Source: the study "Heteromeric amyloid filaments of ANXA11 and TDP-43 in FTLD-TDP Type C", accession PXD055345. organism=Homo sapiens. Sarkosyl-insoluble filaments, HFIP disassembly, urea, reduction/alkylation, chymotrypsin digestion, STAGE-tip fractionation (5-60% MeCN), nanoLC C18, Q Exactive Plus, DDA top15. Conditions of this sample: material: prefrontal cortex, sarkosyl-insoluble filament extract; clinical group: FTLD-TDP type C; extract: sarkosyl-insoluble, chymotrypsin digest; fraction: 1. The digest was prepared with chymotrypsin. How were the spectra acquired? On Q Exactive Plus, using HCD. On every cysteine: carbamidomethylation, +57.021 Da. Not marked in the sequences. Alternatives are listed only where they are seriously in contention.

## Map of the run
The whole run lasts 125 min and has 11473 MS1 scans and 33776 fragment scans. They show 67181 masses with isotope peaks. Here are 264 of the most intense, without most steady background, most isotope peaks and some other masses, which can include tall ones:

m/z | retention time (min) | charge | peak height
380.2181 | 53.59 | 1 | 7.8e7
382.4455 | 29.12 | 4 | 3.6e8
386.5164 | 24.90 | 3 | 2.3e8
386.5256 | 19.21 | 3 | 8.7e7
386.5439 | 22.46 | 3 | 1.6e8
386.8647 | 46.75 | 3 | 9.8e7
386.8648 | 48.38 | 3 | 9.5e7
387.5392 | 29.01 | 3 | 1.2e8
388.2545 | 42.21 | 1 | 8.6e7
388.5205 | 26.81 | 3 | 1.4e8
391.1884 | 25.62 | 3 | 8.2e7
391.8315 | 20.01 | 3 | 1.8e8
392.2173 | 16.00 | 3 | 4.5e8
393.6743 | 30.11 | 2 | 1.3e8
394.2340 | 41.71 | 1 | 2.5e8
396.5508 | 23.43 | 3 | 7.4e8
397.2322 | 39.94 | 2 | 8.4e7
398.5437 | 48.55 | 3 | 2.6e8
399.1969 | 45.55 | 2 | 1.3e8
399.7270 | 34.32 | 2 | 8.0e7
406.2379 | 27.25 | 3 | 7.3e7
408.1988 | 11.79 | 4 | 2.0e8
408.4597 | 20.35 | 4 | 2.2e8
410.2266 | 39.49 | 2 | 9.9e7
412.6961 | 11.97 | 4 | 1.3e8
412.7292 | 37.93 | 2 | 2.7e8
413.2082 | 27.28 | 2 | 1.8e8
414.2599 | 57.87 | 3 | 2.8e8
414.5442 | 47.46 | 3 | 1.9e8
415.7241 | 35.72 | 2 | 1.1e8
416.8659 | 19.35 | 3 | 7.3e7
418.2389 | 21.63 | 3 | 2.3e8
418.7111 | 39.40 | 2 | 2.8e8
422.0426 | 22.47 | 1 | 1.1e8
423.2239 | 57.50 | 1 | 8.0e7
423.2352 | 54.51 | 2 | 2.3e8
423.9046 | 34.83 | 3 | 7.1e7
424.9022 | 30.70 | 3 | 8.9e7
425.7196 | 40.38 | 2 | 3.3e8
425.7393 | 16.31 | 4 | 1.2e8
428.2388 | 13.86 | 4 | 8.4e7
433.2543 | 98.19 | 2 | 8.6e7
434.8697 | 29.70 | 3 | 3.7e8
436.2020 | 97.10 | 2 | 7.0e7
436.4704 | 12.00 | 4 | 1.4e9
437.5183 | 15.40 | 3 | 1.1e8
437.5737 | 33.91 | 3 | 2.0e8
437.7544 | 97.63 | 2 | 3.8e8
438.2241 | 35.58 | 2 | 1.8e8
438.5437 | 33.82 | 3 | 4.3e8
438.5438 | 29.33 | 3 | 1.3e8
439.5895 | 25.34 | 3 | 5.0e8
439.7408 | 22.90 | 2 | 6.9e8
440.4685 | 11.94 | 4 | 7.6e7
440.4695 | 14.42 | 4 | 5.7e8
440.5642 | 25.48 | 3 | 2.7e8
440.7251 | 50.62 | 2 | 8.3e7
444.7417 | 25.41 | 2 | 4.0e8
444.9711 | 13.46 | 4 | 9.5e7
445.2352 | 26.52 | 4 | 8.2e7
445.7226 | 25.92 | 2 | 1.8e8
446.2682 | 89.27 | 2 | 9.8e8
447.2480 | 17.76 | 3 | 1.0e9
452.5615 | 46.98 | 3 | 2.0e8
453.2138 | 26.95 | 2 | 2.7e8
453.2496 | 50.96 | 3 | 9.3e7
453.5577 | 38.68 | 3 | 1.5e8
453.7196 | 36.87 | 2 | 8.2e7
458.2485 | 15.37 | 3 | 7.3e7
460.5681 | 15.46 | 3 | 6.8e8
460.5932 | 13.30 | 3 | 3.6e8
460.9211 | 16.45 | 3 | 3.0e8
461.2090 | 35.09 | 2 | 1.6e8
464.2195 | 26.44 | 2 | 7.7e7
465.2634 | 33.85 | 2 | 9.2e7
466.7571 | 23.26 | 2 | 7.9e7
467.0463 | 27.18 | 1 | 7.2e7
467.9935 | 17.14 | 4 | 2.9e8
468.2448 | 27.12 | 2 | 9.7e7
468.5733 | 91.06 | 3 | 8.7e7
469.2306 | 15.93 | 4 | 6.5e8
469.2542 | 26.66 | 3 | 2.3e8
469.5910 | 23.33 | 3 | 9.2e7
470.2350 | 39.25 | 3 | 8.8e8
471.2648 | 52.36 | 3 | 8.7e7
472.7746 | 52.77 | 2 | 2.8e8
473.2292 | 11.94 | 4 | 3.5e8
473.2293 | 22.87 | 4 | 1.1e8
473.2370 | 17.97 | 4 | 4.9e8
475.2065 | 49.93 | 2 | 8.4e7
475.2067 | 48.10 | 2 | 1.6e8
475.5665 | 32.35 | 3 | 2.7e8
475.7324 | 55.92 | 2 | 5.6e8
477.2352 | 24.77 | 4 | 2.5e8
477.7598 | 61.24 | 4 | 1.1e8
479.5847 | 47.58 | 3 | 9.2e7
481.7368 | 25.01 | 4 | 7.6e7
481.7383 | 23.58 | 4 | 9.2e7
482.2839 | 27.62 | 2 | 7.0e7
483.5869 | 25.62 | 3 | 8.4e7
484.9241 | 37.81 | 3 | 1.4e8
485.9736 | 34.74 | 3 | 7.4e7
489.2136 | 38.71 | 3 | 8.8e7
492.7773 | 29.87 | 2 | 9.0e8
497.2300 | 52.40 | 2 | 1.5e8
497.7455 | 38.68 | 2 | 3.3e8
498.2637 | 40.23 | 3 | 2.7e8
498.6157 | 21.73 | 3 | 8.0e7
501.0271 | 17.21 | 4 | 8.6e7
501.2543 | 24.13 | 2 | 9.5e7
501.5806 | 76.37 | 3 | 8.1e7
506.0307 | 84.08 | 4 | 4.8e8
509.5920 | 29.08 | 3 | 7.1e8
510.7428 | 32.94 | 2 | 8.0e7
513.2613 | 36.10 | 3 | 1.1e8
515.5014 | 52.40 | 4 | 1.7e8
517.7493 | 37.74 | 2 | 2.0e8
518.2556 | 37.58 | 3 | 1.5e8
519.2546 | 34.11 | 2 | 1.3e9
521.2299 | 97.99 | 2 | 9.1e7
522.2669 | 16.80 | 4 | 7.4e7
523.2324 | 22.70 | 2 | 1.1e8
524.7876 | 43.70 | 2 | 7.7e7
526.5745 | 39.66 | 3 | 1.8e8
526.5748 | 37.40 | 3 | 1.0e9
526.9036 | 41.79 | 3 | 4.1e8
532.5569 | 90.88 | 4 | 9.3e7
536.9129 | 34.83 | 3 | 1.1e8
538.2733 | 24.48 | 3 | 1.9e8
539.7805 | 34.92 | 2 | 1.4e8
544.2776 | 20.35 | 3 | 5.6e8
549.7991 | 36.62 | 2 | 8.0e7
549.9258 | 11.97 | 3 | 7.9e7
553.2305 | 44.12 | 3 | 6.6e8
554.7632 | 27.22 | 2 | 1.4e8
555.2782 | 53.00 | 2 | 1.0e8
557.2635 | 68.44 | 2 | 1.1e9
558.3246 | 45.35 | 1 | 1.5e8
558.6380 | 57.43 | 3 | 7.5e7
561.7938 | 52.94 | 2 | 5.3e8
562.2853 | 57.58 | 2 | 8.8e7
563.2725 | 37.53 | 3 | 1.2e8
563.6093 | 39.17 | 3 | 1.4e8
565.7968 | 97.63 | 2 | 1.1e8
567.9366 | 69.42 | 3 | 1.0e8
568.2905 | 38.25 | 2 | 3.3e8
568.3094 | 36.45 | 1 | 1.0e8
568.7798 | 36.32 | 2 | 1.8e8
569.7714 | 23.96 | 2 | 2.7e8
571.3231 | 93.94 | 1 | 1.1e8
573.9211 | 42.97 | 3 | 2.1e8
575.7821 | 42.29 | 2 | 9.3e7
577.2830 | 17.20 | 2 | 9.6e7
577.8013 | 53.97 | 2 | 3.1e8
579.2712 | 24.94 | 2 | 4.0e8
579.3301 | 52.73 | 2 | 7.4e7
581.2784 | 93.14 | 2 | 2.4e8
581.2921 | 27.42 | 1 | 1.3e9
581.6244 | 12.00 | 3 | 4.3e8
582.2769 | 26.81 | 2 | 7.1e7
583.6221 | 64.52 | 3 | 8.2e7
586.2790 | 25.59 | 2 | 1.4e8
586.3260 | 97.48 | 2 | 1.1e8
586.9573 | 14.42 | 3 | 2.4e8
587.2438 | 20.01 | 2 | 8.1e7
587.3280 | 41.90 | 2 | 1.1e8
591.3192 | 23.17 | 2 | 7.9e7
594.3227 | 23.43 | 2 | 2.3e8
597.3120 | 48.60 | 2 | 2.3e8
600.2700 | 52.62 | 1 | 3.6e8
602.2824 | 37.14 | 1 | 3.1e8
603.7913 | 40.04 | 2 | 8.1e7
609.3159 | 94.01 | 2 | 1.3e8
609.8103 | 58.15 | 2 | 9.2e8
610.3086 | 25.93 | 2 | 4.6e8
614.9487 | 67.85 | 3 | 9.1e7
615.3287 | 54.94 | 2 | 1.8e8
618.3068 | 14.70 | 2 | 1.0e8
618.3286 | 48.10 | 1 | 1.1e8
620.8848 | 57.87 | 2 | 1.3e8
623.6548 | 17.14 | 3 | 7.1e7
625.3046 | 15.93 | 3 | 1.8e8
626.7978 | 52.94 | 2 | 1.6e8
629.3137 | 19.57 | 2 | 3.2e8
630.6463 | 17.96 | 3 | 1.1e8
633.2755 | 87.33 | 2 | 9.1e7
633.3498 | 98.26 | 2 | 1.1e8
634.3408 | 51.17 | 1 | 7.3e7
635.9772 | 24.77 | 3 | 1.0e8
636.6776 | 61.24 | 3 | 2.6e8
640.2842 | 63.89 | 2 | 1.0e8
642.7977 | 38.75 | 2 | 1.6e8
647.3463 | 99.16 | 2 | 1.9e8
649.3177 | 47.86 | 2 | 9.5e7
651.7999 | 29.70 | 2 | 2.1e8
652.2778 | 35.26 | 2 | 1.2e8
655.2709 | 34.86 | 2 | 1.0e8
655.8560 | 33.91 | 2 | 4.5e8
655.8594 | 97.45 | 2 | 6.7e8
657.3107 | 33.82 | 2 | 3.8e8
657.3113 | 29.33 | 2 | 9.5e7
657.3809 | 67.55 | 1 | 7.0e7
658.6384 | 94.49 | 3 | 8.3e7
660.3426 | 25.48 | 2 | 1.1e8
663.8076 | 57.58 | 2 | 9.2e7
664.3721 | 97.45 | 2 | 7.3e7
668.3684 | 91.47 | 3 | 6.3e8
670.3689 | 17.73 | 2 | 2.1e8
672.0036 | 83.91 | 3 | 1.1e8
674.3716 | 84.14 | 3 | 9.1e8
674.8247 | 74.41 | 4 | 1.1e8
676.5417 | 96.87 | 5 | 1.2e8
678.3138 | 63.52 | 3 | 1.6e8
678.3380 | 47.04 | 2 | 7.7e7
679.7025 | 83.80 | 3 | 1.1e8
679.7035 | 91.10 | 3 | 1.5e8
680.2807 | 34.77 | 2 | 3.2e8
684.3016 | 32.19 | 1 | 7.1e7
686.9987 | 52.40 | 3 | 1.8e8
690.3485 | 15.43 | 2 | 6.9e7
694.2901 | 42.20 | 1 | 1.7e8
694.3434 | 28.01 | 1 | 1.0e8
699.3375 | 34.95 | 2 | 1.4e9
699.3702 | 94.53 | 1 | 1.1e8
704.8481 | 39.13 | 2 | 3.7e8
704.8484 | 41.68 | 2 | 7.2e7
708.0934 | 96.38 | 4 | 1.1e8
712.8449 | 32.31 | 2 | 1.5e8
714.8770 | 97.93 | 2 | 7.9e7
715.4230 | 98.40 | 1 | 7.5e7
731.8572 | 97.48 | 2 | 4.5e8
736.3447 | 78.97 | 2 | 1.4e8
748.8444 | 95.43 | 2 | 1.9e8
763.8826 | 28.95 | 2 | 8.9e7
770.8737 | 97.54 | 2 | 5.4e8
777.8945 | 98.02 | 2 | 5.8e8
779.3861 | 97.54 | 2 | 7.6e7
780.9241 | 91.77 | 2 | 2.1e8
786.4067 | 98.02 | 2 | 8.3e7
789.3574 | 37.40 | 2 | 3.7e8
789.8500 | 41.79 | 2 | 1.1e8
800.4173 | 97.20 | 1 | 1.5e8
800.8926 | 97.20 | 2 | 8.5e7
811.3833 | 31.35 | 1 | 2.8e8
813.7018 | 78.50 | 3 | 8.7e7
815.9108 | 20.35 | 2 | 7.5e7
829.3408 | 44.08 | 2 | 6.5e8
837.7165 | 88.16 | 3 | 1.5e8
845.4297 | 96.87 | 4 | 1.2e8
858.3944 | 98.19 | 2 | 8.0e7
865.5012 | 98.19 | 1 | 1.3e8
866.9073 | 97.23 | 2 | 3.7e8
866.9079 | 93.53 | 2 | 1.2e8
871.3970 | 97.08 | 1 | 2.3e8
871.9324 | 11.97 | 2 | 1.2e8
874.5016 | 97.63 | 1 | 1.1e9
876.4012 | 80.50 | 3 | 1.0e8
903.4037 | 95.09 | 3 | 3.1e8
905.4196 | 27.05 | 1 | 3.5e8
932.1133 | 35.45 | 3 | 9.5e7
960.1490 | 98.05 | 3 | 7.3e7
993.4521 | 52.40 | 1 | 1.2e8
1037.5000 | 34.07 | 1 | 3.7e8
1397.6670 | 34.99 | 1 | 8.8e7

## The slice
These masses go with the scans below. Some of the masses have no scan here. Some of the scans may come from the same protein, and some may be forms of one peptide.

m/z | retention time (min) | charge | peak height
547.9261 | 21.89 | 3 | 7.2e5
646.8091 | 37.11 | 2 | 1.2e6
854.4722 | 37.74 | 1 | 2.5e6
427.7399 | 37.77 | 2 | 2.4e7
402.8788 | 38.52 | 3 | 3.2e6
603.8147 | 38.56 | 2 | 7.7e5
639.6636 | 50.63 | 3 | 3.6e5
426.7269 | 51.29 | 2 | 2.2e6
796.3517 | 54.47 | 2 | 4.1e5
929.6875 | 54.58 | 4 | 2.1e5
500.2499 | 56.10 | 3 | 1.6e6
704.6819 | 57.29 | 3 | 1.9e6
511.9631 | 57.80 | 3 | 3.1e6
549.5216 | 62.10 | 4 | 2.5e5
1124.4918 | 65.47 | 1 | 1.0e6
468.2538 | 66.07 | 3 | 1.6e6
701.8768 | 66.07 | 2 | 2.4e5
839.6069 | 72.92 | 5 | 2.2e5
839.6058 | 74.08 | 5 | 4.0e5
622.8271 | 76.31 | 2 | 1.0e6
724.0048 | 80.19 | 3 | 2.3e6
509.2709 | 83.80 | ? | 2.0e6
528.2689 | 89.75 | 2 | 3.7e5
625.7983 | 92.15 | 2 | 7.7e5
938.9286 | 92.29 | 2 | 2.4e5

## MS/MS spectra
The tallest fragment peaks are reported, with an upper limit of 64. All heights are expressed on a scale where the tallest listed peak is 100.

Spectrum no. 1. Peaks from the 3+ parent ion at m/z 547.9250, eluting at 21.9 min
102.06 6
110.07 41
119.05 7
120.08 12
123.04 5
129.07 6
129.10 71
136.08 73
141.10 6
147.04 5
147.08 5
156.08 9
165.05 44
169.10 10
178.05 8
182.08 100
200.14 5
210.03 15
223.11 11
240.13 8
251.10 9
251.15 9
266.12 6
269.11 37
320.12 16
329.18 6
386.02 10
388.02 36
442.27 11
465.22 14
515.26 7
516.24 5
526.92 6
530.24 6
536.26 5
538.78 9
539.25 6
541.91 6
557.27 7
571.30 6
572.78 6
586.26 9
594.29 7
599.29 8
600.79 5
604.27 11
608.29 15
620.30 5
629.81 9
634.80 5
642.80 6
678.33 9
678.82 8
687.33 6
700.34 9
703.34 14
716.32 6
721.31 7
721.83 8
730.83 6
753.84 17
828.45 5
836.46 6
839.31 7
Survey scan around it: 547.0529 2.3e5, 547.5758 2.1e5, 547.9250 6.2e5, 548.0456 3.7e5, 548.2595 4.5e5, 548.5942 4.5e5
Fragment annotation:
y1+ +Y	182.08
y2+ +S	269.11
b2+ +KA	200.14
b3+ +E	329.18
b4+ +I	442.27
b5+ +E	571.30
b6+ +E	700.34
b7+ +K	828.45
b11++	572.78
b12++ +A	608.29
b14++ +AS	687.33
y2-H2O+	251.10
b12-H2O++	599.29
b13-H2O++	634.80
b14-H2O++	678.33
b14-NH3++	678.82
imm(E)	102.06
imm(Y)	136.08
Candidates:
1. KAEIEEKGSDGAASSY: 0.99
From: Dynactin subunit 1 (DCTN1, Q14203)

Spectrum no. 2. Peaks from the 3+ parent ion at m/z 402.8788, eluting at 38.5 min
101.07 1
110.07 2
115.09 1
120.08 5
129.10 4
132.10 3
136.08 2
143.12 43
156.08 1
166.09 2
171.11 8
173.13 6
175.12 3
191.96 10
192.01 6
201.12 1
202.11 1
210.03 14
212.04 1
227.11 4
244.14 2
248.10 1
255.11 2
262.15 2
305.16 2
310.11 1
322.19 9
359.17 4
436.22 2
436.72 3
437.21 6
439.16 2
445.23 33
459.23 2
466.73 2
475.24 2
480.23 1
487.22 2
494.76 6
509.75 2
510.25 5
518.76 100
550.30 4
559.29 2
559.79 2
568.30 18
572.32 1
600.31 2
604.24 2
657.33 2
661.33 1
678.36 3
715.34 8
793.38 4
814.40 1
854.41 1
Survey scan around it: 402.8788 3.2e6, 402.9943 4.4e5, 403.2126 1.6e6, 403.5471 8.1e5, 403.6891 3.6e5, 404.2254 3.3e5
Fragment annotation:
y1+ +F	166.09
y2+ +R	322.19
y3+ +D	437.21
y4+ +I	550.30
y5+ +Q	678.36
y6+ +D	793.38
y7++ +R	475.24
y8++ +S	518.76
y9++ +V	568.30
b2+ +AV	171.11
b6+	657.33
y2-NH3+	305.16
y5-NH3+	661.33
y7-NH3++	466.73
y8-H2O++	509.75
y8-NH3++	510.25
y9-H2O++	559.29
y9-NH3++	559.79
a2+	143.12
internal SR	244.14
internal SRD	359.17
internal SRDQ	487.22
imm(Q)	101.07
imm(F)	120.08
Candidates:
1. AVSRDQIDRF: 0.99
From: Ras-related protein Rab-7L1 (RAB29, O14966)

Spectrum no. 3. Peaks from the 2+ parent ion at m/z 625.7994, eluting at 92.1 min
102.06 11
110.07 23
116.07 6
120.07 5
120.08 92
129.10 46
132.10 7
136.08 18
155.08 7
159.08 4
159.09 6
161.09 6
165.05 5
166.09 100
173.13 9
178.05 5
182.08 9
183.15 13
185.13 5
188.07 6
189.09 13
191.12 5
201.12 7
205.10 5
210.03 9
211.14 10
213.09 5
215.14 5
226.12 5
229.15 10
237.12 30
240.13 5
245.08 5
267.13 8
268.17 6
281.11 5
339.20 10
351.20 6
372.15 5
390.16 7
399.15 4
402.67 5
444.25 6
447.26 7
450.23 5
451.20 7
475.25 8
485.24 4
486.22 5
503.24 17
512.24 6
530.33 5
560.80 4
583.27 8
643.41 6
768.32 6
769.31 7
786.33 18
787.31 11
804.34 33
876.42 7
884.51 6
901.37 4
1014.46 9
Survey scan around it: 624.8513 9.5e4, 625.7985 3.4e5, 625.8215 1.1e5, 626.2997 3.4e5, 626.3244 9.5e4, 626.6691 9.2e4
Fragment annotation:
y1+ +F	166.09
y2+ +A	237.12
y4+ +PL	447.26
b2+ +TS	189.09
b4+ +SN	390.16
b5+ +I	503.24
b8+ +DEG	804.34
b10+ +PL	1014.46
b4-H2O+	372.15
b5-H2O+	485.24
b5-NH3+	486.22
b8-H2O+	786.33
b8-NH3+	787.31
a2+	161.09
a5+	475.25
internal GP	155.08
internal PL-CO	183.15
internal LA	185.13
internal PL	211.14
internal DE	245.08
internal GPL	268.17
internal GPLA	339.20
internal DEGP	399.15
imm(E)	102.06
imm(F)	120.08
Candidates:
1. TSSNIDEGPLAF: 0.99
From: ATP-dependent RNA helicase A (DHX9, Q08211)

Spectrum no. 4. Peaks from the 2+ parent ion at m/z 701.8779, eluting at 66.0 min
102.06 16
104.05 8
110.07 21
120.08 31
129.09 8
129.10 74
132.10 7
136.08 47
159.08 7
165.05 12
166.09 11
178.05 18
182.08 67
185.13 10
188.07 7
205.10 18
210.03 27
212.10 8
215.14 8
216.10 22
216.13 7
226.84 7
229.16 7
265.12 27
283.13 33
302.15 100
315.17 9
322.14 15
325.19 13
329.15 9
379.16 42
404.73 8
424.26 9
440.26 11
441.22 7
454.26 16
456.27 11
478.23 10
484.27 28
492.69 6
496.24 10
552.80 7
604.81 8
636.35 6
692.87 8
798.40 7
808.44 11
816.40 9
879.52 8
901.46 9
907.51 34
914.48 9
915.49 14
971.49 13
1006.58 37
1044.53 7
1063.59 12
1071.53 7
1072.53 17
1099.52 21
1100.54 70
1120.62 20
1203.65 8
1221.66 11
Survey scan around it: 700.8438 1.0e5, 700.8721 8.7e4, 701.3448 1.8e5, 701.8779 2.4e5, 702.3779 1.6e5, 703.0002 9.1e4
Fragment annotation:
y1+ +Y	182.08
y2+ +T	283.13
y5+ +VGG	496.24
b4+	484.27
b7+ +PNL	808.44
b7++	404.73
b8+ +V	907.51
b8++	454.26
b9+ +V	1006.58
b11+ +GG	1120.62
y2-H2O+	265.12
y3-H2O+	322.14
y4-H2O+	379.16
y5-H2O+	478.23
b12-H2O+	1203.65
a4+	456.27
a8+	879.52
precursor-H2O++	692.87
internal GT	159.08
internal PN	212.10
internal GGT	216.10
internal VGGT	315.17
internal PNL	325.19
internal PNLV	424.26
imm(H)	110.07
imm(F)	120.08
imm(Y)	136.08
Candidates:
1. AKFHPNLVVGGTY: 0.99
From: Cytoplasmic dynein 1 intermediate chain 2 (DYNC1I2, Q13409)

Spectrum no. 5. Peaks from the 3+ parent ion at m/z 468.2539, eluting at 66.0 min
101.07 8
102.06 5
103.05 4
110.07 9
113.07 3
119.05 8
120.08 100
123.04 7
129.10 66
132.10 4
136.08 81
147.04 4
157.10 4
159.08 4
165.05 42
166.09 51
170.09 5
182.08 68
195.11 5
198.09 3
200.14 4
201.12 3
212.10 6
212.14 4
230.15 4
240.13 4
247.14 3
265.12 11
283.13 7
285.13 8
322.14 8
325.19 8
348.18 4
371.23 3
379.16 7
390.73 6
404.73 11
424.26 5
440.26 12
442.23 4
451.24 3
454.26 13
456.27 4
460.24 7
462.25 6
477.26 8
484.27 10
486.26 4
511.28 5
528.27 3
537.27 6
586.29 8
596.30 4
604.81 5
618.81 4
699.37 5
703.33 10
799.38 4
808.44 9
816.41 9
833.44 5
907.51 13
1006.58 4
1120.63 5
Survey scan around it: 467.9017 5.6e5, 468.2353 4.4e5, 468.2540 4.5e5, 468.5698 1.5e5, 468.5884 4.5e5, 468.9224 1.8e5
Same neutral mass as scan 4, in a different charge state and at about the same time. The peaks in common include that scan's b7+, b7++, b8+, b8++, b9+, b11+, y1+ and y2+.
Fragment annotation:
y1+ +Y	182.08
y2+ +T	283.13
b2+ +AK	200.14
b4+ +FH	484.27
b6++ +PN	348.18
b7+ +L	808.44
b7++	404.73
b8+ +V	907.51
b8++	454.26
b9+ +V	1006.58
b11+ +GG	1120.63
y2-H2O+	265.12
y3-H2O+	322.14
y4-H2O+	379.16
a4+	456.27
precursor-H2O+++	462.25
internal VG-CO	129.10
internal VG	157.10
internal GT	159.08
internal PN	212.10
internal FH	285.13
internal PNL	325.19
internal PNLV	424.26
imm(H)	110.07
imm(F)	120.08
imm(Y)	136.08
Candidates:
1. AKFHPNLVVGGTY: 0.99
From: Cytoplasmic dynein 1 intermediate chain 2 (DYNC1I2, Q13409)
Probably co-isolated: KTTEQDLKEYF (3+, m/z 467.90): y1+ 166.09, b2+ 230.15, b4+ 460.24, y4+ 586.29, y5+ 699.37, b6+ 703.33, b7+ 816.41

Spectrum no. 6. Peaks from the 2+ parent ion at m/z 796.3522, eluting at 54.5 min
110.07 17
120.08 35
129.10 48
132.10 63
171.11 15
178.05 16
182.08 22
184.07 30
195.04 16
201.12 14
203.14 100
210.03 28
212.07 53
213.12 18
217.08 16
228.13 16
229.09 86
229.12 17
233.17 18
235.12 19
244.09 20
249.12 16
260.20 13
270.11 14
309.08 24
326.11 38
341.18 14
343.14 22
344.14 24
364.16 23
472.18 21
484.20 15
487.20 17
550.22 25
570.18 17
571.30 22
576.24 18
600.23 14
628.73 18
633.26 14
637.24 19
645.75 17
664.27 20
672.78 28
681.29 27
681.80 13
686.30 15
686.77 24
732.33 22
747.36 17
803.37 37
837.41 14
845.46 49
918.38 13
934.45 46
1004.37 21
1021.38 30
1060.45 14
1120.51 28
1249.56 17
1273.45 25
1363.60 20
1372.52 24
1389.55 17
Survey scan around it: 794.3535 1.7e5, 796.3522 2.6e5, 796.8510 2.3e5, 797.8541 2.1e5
Fragment annotation:
y1+ +L	132.10
y2+ +A	203.14
y6+	571.30
y8+ +HE	837.41
y9+ +P	934.45
y11+ +DA	1120.51
y12+ +E	1249.56
y13+ +N	1363.60
b2+ +NN	229.09
b3+ +N	343.14
b4+ +E	472.18
b9+	1021.38
b12++ +PDG	645.75
b13+ +V	1389.55
b2-NH3+	212.07
b3-NH3+	326.11
b5-NH3+	570.18
b9-NH3+	1004.37
b12-NH3+	1273.45
b12-NH3++	637.24
b13-NH3+	1372.52
b13-NH3++	686.77
internal VA	171.11
internal GVA	228.13
internal PH	235.12
internal NE	244.09
internal PDG	270.11
internal PHE	364.16
internal PHEPD	576.24
internal PHEPDG	633.26
imm(H)	110.07
Candidates:
1. NNNEDAPHEPDGVAL: 0.99
From: Cytoplasmic dynein 1 intermediate chain 2 (DYNC1I2, Q13409) (or a close relative)

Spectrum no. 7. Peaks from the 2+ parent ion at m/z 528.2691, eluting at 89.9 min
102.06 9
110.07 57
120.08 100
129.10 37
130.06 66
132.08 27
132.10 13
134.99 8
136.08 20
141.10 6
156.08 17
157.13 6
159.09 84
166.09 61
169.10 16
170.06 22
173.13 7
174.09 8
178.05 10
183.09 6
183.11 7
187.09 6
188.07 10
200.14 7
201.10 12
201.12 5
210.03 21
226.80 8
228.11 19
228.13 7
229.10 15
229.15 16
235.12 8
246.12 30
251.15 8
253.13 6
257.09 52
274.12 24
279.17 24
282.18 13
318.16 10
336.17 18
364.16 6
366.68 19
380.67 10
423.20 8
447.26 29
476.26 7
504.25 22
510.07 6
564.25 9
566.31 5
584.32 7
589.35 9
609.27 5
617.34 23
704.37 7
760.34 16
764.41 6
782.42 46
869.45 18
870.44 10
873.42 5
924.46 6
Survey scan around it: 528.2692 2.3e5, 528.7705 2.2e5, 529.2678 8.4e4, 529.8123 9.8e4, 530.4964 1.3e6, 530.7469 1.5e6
Fragment annotation:
y1+ +F	166.09
y2+ +L	279.17
y4+ +PA	447.26
y5+ +H	584.32
y7+ +PT	782.42
y8+ +S	869.45
b2+ +WS	274.12
b5+ +PTH	609.27
y7-H2O+	764.41
a2+	246.12
internal PA-CO	141.10
internal PA	169.10
internal HP	235.12
internal PAL	282.18
internal PTH-H2O	318.16
internal PTH	336.17
internal SPTH	423.20
internal PTHPA	504.25
internal PTHPAL	617.34
imm(H)	110.07
imm(F)	120.08
imm(W)	159.09
Candidates:
1. WSPTHPALF: 0.99
From: Cytoplasmic dynein 1 intermediate chain 2 (DYNC1I2, Q13409)

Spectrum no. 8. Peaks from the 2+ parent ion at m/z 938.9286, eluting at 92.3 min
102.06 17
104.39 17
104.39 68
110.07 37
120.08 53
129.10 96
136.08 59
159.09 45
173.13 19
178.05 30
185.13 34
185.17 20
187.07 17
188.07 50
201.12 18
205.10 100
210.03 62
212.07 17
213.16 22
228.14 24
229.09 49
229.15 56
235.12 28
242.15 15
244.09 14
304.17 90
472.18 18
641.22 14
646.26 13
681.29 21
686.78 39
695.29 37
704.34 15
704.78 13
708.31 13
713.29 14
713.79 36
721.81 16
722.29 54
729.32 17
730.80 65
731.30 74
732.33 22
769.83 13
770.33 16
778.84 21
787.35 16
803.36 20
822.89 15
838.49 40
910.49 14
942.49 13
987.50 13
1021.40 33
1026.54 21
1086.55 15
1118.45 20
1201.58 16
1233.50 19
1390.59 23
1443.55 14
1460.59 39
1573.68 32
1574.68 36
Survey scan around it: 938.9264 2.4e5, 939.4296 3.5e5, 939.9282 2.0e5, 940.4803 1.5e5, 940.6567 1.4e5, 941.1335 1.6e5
Against scan 6, this peptide measures about 285.15 Da heavier. Recurring here: scan 6's b2+, b4+ and b9+.
Fragment annotation:
y1+ +W	205.10
y2+ +V	304.17
b2+ +NN	229.09
b4+ +NE	472.18
b9+	1021.40
b10+ +P	1118.45
b13++ +DGV	695.29
b14+ +A	1460.59
b14++	730.80
b15+ +L	1573.68
b15++	787.35
y11-H2O+	1201.58
b2-NH3+	212.07
b6-NH3+	641.22
b13-NH3++	686.78
b14-H2O++	721.81
b14-NH3++	722.29
b15-NH3++	778.84
internal GVA	228.14
imm(E)	102.06
imm(H)	110.07
imm(W)	159.09
b14++ iso1	731.30
b15+ iso1	1574.68
Candidates:
1. NNNEDAPHEPDGVALVW: 0.99
From: Cytoplasmic dynein 1 intermediate chain 2 (DYNC1I2, Q13409) (or a close relative)

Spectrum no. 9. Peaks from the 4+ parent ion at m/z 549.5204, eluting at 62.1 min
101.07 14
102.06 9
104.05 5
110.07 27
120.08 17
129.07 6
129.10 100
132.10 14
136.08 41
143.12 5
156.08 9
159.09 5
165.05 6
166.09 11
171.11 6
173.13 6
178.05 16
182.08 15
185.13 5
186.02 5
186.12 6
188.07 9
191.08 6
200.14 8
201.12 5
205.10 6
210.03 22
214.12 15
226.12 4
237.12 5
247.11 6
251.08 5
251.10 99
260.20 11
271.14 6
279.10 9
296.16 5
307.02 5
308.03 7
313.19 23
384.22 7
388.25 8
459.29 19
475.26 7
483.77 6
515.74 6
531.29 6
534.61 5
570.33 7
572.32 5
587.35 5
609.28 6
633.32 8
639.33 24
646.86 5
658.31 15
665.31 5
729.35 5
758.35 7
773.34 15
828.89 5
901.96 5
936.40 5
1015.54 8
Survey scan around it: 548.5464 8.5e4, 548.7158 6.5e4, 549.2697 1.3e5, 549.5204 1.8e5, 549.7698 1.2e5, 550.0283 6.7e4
Fragment annotation:
y1+ +L	132.10
y2+ +K	260.20
y4+ +GA	388.25
y5+ +A	459.29
y6+ +Q	587.35
y10+	1015.54
y11++ +K	572.32
y18+++	639.33
b2+ +DY	279.10
b8+	936.40
y6-NH3+	570.33
a2+	251.10
internal IQA	313.19
imm(Q)	101.07
imm(E)	102.06
imm(Y)	136.08
Candidates:
1. DYSGRDLEDKEGEIQAGAKL at M+1: 0.90
From: Cytoplasmic dynein 1 intermediate chain 2 (DYNC1I2, Q13409)

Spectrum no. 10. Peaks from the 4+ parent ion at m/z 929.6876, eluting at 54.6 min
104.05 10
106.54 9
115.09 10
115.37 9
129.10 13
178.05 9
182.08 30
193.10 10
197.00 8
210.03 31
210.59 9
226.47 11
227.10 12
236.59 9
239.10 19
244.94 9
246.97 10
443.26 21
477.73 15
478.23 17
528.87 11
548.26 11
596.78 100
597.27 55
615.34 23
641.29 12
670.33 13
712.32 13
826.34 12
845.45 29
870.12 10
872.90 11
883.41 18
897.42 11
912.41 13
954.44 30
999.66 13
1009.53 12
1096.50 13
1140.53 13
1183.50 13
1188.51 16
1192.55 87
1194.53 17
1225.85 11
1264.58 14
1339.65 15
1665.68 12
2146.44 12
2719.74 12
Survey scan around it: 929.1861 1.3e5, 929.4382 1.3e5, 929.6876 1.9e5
Fragment annotation:
y1+ +Y	182.08
y2+ +G	239.10
y12+	1192.55
y12++	596.78
b5+	443.26
b7+ +AT	615.34
b11+	1009.53
b14+ +MAQ	1339.65
b14++	670.33
b20++	954.44
b19-NH3++	897.42
internal PE	227.10
internal PEPAMA	597.27
imm(M)	104.05
Candidates:
1. ATKAAATPEPAMAQPDSTAPEGATGQAPPSSKGEEAAGY at M+2: 0.60
From: CaM kinase-like vesicle-associated protein (CAMKV, Q8NCB2), if the peptide is right

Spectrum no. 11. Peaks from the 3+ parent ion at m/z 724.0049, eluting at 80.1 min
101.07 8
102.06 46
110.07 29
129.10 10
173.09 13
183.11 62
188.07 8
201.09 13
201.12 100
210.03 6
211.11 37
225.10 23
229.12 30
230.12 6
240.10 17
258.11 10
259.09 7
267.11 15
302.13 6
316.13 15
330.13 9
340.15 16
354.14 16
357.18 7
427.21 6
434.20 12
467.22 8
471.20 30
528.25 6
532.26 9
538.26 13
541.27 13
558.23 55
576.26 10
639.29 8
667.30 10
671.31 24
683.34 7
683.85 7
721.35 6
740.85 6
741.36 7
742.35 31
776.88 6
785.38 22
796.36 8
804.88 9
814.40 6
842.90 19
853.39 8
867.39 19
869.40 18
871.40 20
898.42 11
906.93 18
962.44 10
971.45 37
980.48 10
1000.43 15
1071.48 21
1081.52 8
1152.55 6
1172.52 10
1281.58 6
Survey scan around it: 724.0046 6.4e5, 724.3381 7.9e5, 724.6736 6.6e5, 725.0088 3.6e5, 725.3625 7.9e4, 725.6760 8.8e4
Fragment annotation:
y3+ +HEW	471.20
y4+ +S	558.23
y5+ +I	671.31
y6+ +A	742.35
y7+ +E	871.40
y8+ +E	1000.43
y9+ +A	1071.48
y10+ +T	1172.52
y12++ +RI	721.35
y13++ +Q	785.38
y14++ +D	842.90
y15++ +Q	906.93
y16++ +E	971.45
b2+ +EV	229.12
y2-H2O+	316.13
y13-NH3++	776.88
y15-NH3++	898.42
y16-H2O++	962.44
b2-H2O+	211.11
b3-H2O+	340.15
b7-H2O+	867.39
b7-H2O++	434.20
b8-H2O+	980.48
b9-H2O+	1081.52
b9-H2O++	541.27
a1+	102.06
a2+	201.12
internal TA	173.09
internal AE	201.09
internal SH	225.10
internal EQ-CO	230.12
internal EQ-H2O	240.10
internal EQ	258.11
internal EE	259.09
internal HE	267.11
internal TAE	302.13
internal AEE	330.13
internal SHE	354.14
internal VEQ	357.18
internal ISHE	467.22
internal QDQR	528.25
imm(Q)	101.07
imm(H)	110.07
Candidates:
1. EVEQDQRITAEEAISHEW: 0.99
From: CaM kinase-like vesicle-associated protein (CAMKV, Q8NCB2)

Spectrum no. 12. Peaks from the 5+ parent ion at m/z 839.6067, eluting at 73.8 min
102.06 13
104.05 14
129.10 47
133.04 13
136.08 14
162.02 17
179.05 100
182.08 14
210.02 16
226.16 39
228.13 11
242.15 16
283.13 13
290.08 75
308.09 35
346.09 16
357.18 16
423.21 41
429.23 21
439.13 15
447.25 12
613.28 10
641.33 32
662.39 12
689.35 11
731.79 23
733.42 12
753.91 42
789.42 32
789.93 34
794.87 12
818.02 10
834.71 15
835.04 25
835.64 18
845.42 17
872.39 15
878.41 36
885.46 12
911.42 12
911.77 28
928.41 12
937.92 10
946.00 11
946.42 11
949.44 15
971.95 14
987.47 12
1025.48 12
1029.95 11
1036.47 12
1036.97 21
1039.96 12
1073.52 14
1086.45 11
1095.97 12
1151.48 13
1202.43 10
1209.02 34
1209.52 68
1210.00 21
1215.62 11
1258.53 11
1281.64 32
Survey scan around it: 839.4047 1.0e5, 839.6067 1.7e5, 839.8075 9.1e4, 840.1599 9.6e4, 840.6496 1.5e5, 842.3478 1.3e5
Fragment annotation:
y7+	845.42
y7++	423.21
y11+	1281.64
y11++	641.33
y13++ +PK	753.91
y14++ +A	789.42
y17++ +DVV	946.00
b6+	689.35
b8+ +PV	885.46
b11+ +MAQ	1215.62
b17++	971.95
b18++ +E	1036.47
b20++ +DD	1151.48
b21++ +D	1209.02
b22++ +V	1258.53
b23+++ +V	872.39
b25+++ +AP	928.41
b29+++	1073.52
internal DDD	346.09
internal PEEEK	613.28
internal PKPPIE	662.39
imm(E)	102.06
imm(M)	104.05
y14++ iso1	789.93
b18++ iso1	1036.97
b21++ iso1	1209.52
Candidates:
1. TKETQTPVMAQPKEDEEEDDDVVAPKPPIEPEEEKTL at M+2: 0.90
From: Cytoplasmic dynein 1 intermediate chain 2 (DYNC1I2, Q13409)

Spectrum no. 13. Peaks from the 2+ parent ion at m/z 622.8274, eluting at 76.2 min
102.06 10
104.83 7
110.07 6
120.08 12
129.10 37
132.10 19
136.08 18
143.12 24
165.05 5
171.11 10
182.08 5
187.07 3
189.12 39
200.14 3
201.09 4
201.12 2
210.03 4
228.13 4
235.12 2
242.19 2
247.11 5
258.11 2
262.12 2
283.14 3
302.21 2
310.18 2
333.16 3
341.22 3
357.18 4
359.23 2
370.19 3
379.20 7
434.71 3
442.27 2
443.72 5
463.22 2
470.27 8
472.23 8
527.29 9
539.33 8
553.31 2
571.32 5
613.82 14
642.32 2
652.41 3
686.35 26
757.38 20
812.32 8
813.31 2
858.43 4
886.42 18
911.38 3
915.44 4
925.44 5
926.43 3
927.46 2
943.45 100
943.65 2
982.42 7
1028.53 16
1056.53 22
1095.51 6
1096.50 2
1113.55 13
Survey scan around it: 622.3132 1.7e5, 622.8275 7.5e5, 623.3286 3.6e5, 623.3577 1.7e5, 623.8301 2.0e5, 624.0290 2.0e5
Fragment annotation:
y1+ +L	132.10
y2+ +G	189.12
y3+ +L	302.21
y4+ +G	359.23
b3+ +RAE	357.18
b4+ +I	470.27
b5+ +T	571.32
b6+ +D	686.35
b7+ +A	757.38
b7++	379.20
b8+ +E	886.42
b8++	443.72
b9+ +G	943.45
b9++	472.23
b10+ +L	1056.53
b11+ +G	1113.55
y2-H2O+	171.11
y4-H2O+	341.22
b5-H2O+	553.31
b7-H2O++	370.19
b8-H2O++	434.71
b9-H2O+	925.44
b9-H2O++	463.22
a8+	858.43
a10+	1028.53
precursor-H2O++	613.82
internal DA	187.07
internal AE	201.09
internal GLG	228.13
internal AEG	258.11
imm(E)	102.06
Candidates:
1. RAEITDAEGLGL: 0.99
From: Dynactin subunit 1 (DCTN1, Q14203)

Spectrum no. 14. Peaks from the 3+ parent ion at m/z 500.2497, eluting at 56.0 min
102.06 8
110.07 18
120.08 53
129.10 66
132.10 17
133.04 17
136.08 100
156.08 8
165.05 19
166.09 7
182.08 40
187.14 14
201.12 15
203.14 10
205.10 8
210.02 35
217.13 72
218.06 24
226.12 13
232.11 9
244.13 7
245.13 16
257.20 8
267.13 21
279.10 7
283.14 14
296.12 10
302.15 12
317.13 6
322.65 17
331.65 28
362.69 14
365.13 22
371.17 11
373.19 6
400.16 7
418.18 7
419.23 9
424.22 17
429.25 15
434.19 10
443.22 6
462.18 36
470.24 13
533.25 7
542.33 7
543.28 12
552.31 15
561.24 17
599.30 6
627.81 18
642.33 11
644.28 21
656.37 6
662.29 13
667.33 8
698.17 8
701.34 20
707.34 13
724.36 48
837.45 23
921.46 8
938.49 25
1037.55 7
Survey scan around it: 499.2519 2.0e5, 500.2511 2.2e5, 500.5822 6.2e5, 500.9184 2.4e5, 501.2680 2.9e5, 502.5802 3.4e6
Fragment annotation:
y1+ +Y	182.08
y2+ +N	296.12
y3+ +K	424.22
y4+ +K	552.31
y5+ +D	667.33
y6+ +G	724.36
y6++	362.69
y7+ +L	837.45
y7++	419.23
y8+ +T	938.49
y9+ +V	1037.55
y10++ +C	599.30
y11++ +G	627.81
y12++ +F	701.34
b2+ +PF	245.13
b3+ +G	302.15
b4+ +C	462.18
b5+ +V	561.24
b6+ +T	662.29
y2-NH3+	279.10
y6-NH3+	707.34
y8-NH3+	921.46
b6-H2O+	644.28
a2+	217.13
a4+	434.19
a5+	533.25
internal VT	201.12
internal FG	205.10
internal GC	218.06
internal DK	244.13
internal KK	257.20
internal GCV	317.13
internal FGC	365.13
internal GCVT	418.18
internal GDKK	429.25
imm(F)	120.08
imm(C(cam))	133.04
imm(Y)	136.08
Candidates:
1. PFGCVTLGDKKNY: 0.99
From: CaM kinase-like vesicle-associated protein (CAMKV, Q8NCB2)

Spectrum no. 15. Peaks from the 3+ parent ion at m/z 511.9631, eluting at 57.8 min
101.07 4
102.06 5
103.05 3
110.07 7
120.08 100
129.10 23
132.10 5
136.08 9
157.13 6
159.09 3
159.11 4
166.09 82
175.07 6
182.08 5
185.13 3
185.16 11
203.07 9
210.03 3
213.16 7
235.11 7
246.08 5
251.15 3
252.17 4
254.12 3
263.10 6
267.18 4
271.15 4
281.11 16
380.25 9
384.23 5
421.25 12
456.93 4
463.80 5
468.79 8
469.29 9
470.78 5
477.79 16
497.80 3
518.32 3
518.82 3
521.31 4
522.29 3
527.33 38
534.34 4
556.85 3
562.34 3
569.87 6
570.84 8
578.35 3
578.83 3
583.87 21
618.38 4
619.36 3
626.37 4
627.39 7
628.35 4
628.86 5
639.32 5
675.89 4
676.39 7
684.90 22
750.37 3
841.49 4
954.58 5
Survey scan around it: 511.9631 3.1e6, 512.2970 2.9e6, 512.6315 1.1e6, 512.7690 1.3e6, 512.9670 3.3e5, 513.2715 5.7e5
Fragment annotation:
y1+ +F	166.09
y2+ +D	281.11
b2+ +NR	271.15
b5+ +LKN	626.37
b7+ +SK	841.49
b7++	421.25
b8+ +I	954.58
b8++	477.79
b9++ +V	527.33
b10++ +I	583.87
b11++ +S	627.39
b12++ +D	684.90
y2-H2O+	263.10
b2-NH3+	254.12
b8-H2O++	468.79
b9-H2O++	518.32
b9-NH3++	518.82
b11-H2O++	618.38
b12-H2O++	675.89
b12-NH3++	676.39
internal SD-CO	175.07
internal IV-CO	185.16
internal SD	203.07
internal IV	213.16
imm(F)	120.08
b8-H2O++ iso1	469.29
Candidates:
1. NRLKNSKIVISDF: 0.99
From: CaM kinase-like vesicle-associated protein (CAMKV, Q8NCB2)

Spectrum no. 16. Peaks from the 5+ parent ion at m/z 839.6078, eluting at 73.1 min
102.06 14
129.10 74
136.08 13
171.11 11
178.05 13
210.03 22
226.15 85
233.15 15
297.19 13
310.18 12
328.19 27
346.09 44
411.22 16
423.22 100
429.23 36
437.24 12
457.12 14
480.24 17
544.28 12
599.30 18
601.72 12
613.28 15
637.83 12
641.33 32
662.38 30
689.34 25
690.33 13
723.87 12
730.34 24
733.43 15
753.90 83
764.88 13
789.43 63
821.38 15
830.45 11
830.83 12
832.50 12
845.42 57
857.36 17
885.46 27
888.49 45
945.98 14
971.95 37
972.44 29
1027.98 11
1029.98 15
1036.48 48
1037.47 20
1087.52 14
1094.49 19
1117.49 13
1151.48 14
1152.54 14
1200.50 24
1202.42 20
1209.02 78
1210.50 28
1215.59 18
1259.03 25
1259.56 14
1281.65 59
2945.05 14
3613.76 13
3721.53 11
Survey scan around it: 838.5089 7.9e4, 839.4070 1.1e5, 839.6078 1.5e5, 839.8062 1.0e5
Fragment annotation:
y2+ +TL	233.15
y7+	845.42
y7++	423.22
y11+	1281.65
y11++	641.33
y13++ +PK	753.90
y14++ +A	789.43
y16++ +VV	888.49
b6+	689.34
b8+ +PV	885.46
b10++ +MA	544.28
b11+ +Q	1215.59
b17++	971.95
b18++ +E	1036.48
b21++ +DDD	1209.02
y15-NH3++	830.45
b11-H2O++	599.30
b18-NH3++	1027.98
b21-NH3++	1200.50
internal VA	171.11
internal PK	226.15
internal APK	297.19
internal DDD	346.09
internal PPIE	437.24
internal PEEEK	613.28
internal PKPPIE	662.38
imm(E)	102.06
Candidates:
1. TKETQTPVMAQPKEDEEEDDDVVAPKPPIEPEEEKTL at M+2: 0.90
From: Cytoplasmic dynein 1 intermediate chain 2 (DYNC1I2, Q13409)

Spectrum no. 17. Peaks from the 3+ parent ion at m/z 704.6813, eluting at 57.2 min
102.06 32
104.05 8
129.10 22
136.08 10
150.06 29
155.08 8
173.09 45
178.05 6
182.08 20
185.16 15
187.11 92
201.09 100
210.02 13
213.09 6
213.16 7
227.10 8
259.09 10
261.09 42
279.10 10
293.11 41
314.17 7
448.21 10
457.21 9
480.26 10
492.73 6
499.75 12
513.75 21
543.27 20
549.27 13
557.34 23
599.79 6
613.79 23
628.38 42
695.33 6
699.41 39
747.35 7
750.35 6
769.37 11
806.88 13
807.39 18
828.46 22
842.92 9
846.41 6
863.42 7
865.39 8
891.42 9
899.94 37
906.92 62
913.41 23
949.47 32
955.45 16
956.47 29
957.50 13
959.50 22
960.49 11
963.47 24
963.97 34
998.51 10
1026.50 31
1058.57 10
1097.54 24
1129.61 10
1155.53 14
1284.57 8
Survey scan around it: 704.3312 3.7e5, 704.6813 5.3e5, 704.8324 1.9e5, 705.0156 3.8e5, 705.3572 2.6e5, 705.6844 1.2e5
Fragment annotation:
y2+ +PA	187.11
y5+ +TRI	557.34
y6+ +A	628.38
y7+ +A	699.41
y8+ +E	828.46
y9+ +E	957.50
y15++	807.39
y16++ +A	842.92
y17++ +N	899.94
y18++ +I	956.47
b2+ +AE	201.09
b3+ +I	314.17
b9+	955.45
b10+ +A	1026.50
b10++	513.75
b11+ +E	1155.53
b12+ +E	1284.57
b17++	906.92
b18++ +I	963.47
y17-NH3++	891.42
a2+	173.09
internal EE	259.09
internal NRAD	457.21
imm(E)	102.06
b18++ iso1	963.97
Candidates:
1. AEINANRADAEEEAATRIPA: 0.99
From: Cytoplasmic dynein 1 intermediate chain 2 (DYNC1I2, Q13409)

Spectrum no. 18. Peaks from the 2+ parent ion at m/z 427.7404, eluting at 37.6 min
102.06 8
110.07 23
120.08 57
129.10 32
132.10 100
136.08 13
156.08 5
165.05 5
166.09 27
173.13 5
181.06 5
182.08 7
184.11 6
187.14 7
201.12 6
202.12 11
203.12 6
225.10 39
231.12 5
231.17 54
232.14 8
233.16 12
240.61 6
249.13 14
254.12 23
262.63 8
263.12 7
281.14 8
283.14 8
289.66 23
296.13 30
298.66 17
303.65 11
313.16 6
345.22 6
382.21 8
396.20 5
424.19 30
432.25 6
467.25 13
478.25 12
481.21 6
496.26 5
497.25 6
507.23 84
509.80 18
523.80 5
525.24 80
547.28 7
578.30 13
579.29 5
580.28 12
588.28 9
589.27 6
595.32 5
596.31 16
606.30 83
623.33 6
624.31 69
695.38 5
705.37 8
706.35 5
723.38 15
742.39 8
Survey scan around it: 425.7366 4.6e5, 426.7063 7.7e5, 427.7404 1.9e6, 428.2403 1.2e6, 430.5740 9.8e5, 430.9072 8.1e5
Fragment annotation:
y1+ +L	132.10
y2+ +V	231.17
b2+ +SH	225.10
b3+ +A	296.13
b4+ +Q	424.19
b5+ +T	525.24
b5++	263.12
b6+ +V	624.31
b7+ +V	723.38
b5-H2O+	507.23
b5-H2O++	254.12
b6-H2O+	606.30
b6-H2O++	303.65
b7-H2O+	705.37
b7-NH3+	706.35
a4+	396.20
a6+	596.31
a7+	695.38
internal TV-CO	173.13
internal TV	201.12
imm(H)	110.07
Candidates:
1. SHAQTVVL: 0.95
From: Small ribosomal subunit protein eS27 (RPS27, P42677) (or a close relative)

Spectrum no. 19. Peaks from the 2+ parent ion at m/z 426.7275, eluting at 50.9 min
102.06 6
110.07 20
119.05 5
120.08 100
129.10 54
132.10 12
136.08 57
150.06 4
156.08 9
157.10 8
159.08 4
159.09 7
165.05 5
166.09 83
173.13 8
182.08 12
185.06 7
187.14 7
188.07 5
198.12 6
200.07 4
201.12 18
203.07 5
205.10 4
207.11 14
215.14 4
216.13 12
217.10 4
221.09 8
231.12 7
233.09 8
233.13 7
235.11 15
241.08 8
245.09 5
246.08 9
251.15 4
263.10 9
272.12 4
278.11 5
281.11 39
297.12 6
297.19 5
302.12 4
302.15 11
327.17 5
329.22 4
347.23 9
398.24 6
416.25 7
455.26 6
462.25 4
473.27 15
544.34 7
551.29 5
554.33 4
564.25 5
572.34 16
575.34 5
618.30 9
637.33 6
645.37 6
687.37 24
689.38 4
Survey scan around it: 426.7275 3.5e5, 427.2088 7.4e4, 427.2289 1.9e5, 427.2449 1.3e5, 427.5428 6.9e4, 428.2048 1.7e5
Fragment annotation:
y1+ +F	166.09
y2+ +D	281.11
b2+ +KS	216.13
b4+ +TV	416.25
b5+ +G	473.27
b6+ +V	572.34
b7+ +D	687.37
y2-H2O+	263.10
b2-H2O+	198.12
b4-H2O+	398.24
b5-H2O+	455.26
b6-H2O+	554.33
a6+	544.34
internal VG-CO	129.10
internal VG	157.10
internal TV-CO	173.13
internal TV	201.12
internal GVD	272.12
imm(F)	120.08
Candidates:
1. KSTVGVDF: 0.99
From: Ras-related protein Rab-7L1 (RAB29, O14966) (or a close relative)

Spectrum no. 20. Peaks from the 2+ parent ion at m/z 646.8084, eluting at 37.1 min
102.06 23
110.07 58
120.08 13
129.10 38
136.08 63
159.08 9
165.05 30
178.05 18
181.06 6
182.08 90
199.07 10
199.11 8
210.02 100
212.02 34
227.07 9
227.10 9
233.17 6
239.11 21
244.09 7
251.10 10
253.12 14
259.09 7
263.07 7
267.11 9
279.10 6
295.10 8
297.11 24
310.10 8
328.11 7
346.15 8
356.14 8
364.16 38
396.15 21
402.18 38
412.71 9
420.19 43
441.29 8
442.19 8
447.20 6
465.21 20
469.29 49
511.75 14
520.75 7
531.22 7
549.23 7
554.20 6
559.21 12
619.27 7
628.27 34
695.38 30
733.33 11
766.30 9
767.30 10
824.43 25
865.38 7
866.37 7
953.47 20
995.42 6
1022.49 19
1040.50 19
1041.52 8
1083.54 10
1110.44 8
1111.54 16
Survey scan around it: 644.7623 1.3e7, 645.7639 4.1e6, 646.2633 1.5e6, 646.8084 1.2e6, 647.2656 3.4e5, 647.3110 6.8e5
Fragment annotation:
y1+ +Y	182.08
y2+ +A	253.12
b5+	469.29
b7+ +PE	695.38
b8+ +E	824.43
b8++	412.71
b9+ +E	953.47
b10+ +S	1040.50
b10++	520.75
b11+ +A	1111.54
b10-H2O+	1022.49
b10-H2O++	511.75
a5+	441.29
a11+	1083.54
internal PEE	356.14
imm(E)	102.06
imm(Y)	136.08
Candidates:
1. RLGAAPEEESAY: 0.99
From: NSFL1 cofactor p47 (NSFL1C, Q9UNZ2)

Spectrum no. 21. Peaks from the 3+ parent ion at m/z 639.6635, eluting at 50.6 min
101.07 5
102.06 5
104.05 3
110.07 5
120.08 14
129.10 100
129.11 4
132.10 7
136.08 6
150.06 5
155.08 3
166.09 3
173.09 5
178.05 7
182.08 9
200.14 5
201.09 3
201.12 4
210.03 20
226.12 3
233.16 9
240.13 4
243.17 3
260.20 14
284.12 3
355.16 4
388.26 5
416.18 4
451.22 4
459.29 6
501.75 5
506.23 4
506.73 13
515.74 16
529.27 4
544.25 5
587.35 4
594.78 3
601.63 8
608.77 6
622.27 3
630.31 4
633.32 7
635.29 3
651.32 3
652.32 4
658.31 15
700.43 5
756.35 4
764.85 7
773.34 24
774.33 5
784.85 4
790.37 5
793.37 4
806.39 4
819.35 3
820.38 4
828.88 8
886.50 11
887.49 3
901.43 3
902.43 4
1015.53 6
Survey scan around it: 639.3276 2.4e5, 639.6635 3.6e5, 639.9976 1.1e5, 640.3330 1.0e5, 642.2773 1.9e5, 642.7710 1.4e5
Fragment annotation:
y1+ +L	132.10
y2+ +K	260.20
y4+ +GA	388.26
y5+ +A	459.29
y6+ +Q	587.35
y7+ +I	700.43
y9+ +GE	886.50
y10+ +E	1015.53
b4+	416.18
b5+ +L	529.27
b6+ +E	658.31
b7+ +D	773.34
b8+ +K	901.43
b8++	451.22
b9++ +E	515.74
b10++ +G	544.25
b11++ +E	608.77
b14++ +IQA	764.85
b15++ +G	793.37
b16++ +A	828.88
y2-NH3+	243.17
b9-H2O++	506.73
b14-NH3++	756.35
b15-NH3++	784.85
b16-NH3++	820.38
precursor-H2O+++	633.32
imm(Q)	101.07
imm(E)	102.06
imm(R)	129.11
b8+ iso1	902.43
Candidates:
1. SGRDLEDKEGEIQAGAKL at M+1: 0.99
From: Cytoplasmic dynein 1 intermediate chain 2 (DYNC1I2, Q13409)

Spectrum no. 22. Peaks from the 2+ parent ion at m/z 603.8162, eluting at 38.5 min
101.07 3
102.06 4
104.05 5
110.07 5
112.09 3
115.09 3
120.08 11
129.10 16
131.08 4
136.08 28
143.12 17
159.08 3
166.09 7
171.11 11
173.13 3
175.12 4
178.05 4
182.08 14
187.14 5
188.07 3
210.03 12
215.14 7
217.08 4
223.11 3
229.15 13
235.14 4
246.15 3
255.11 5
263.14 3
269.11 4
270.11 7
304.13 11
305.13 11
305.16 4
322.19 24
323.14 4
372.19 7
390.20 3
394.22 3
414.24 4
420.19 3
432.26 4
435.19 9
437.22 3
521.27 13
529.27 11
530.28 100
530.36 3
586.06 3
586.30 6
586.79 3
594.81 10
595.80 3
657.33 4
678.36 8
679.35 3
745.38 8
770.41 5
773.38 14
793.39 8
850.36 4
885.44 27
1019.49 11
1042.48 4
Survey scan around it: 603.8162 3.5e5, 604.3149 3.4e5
The same neutral mass as scan 2, at another charge and at about the same time. Shared peaks include scan 2's b2+, b6+, y1+, y2+, y3+, y5+ and y6+.
Fragment annotation:
y1+ +F	166.09
y2+ +R	322.19
y3+ +D	437.22
y5+ +QI	678.36
y6+ +D	793.39
b2+ +AV	171.11
b4+ +SR	414.24
b5+ +D	529.27
b6+ +Q	657.33
b7+ +I	770.41
b8+ +D	885.44
b9++ +R	521.27
y2-NH3+	305.16
y3-NH3+	420.19
y8-NH3+	1019.49
a2+	143.12
precursor-H2O++	594.81
imm(Q)	101.07
imm(R-NH3)	112.09
imm(F)	120.08
Candidates:
1. AVSRDQIDRF: 0.99
From: Ras-related protein Rab-7L1 (RAB29, O14966)

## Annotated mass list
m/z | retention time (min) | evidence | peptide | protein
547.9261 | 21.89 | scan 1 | KAEIEEKGSDGAASSY | DCTN1
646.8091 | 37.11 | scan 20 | RLGAAPEEESAY | NSFL1C
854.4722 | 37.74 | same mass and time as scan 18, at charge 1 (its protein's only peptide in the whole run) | SHAQTVVL | RPS27 (or a close relative) (rests on one peptide)
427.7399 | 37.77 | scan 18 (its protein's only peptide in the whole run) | SHAQTVVL | RPS27 (or a close relative) (rests on one peptide)
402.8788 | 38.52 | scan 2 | AVSRDQIDRF | RAB29
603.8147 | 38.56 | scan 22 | AVSRDQIDRF | RAB29
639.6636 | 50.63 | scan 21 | SGRDLEDKEGEIQAGAKL at M+1 | DYNC1I2
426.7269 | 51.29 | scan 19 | KSTVGVDF | RAB29 (or a close relative)
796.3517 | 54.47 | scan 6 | NNNEDAPHEPDGVAL | DYNC1I2 (or a close relative)
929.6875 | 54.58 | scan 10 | ATKAAATPEPAMAQPDSTAPEGATGQAPPSSKGEEAAGY at M+2 (uncertain) | CAMKV, if the peptide is right
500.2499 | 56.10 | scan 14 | PFGCVTLGDKKNY | CAMKV
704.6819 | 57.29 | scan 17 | AEINANRADAEEEAATRIPA | DYNC1I2
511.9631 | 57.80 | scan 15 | NRLKNSKIVISDF | CAMKV
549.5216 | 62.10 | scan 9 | DYSGRDLEDKEGEIQAGAKL at M+1 | DYNC1I2
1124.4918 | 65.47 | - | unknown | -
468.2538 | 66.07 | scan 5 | AKFHPNLVVGGTY | DYNC1I2
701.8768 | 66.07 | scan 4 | AKFHPNLVVGGTY | DYNC1I2
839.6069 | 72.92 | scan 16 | TKETQTPVMAQPKEDEEEDDDVVAPKPPIEPEEEKTL at M+2 | DYNC1I2
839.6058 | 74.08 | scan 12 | TKETQTPVMAQPKEDEEEDDDVVAPKPPIEPEEEKTL at M+2 | DYNC1I2
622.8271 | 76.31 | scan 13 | RAEITDAEGLGL | DCTN1
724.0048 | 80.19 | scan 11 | EVEQDQRITAEEAISHEW | CAMKV
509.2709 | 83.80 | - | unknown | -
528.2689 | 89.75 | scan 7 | WSPTHPALF | DYNC1I2
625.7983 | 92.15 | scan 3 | TSSNIDEGPLAF | DHX9
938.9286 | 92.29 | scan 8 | NNNEDAPHEPDGVALVW | DYNC1I2 (or a close relative)

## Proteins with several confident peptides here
- Scans 1 and 13: 2 peptides of Dynactin subunit 1 (DCTN1, Q14203). These scans cover residues 343-358 and 932-943 of its 1278 residues.
- Scans 2, 19 and 22: 2 peptides of Ras-related protein Rab-7L1 (RAB29, O14966). These scans cover residues 37-44 and 133-142 of its 203 residues. 1 of the peptides could also come from a close relative.
- Scans 4, 5, 6, 7, 8, 9, 12, 16, 17 and 21: 8 peptides of Cytoplasmic dynein 1 intermediate chain 2 (DYNC1I2, Q13409). These scans cover residues 157-193, 246-265, 300-316, 341-353, 532-540 and 619-638 of its 638 residues. 2 of the peptides could also come from a close relative.
- Scans 11, 14 and 15: 3 peptides of CaM kinase-like vesicle-associated protein (CAMKV, Q8NCB2). These scans cover residues 2-14, 155-167 and 268-285 of its 501 residues. Scan 10 may belong here too.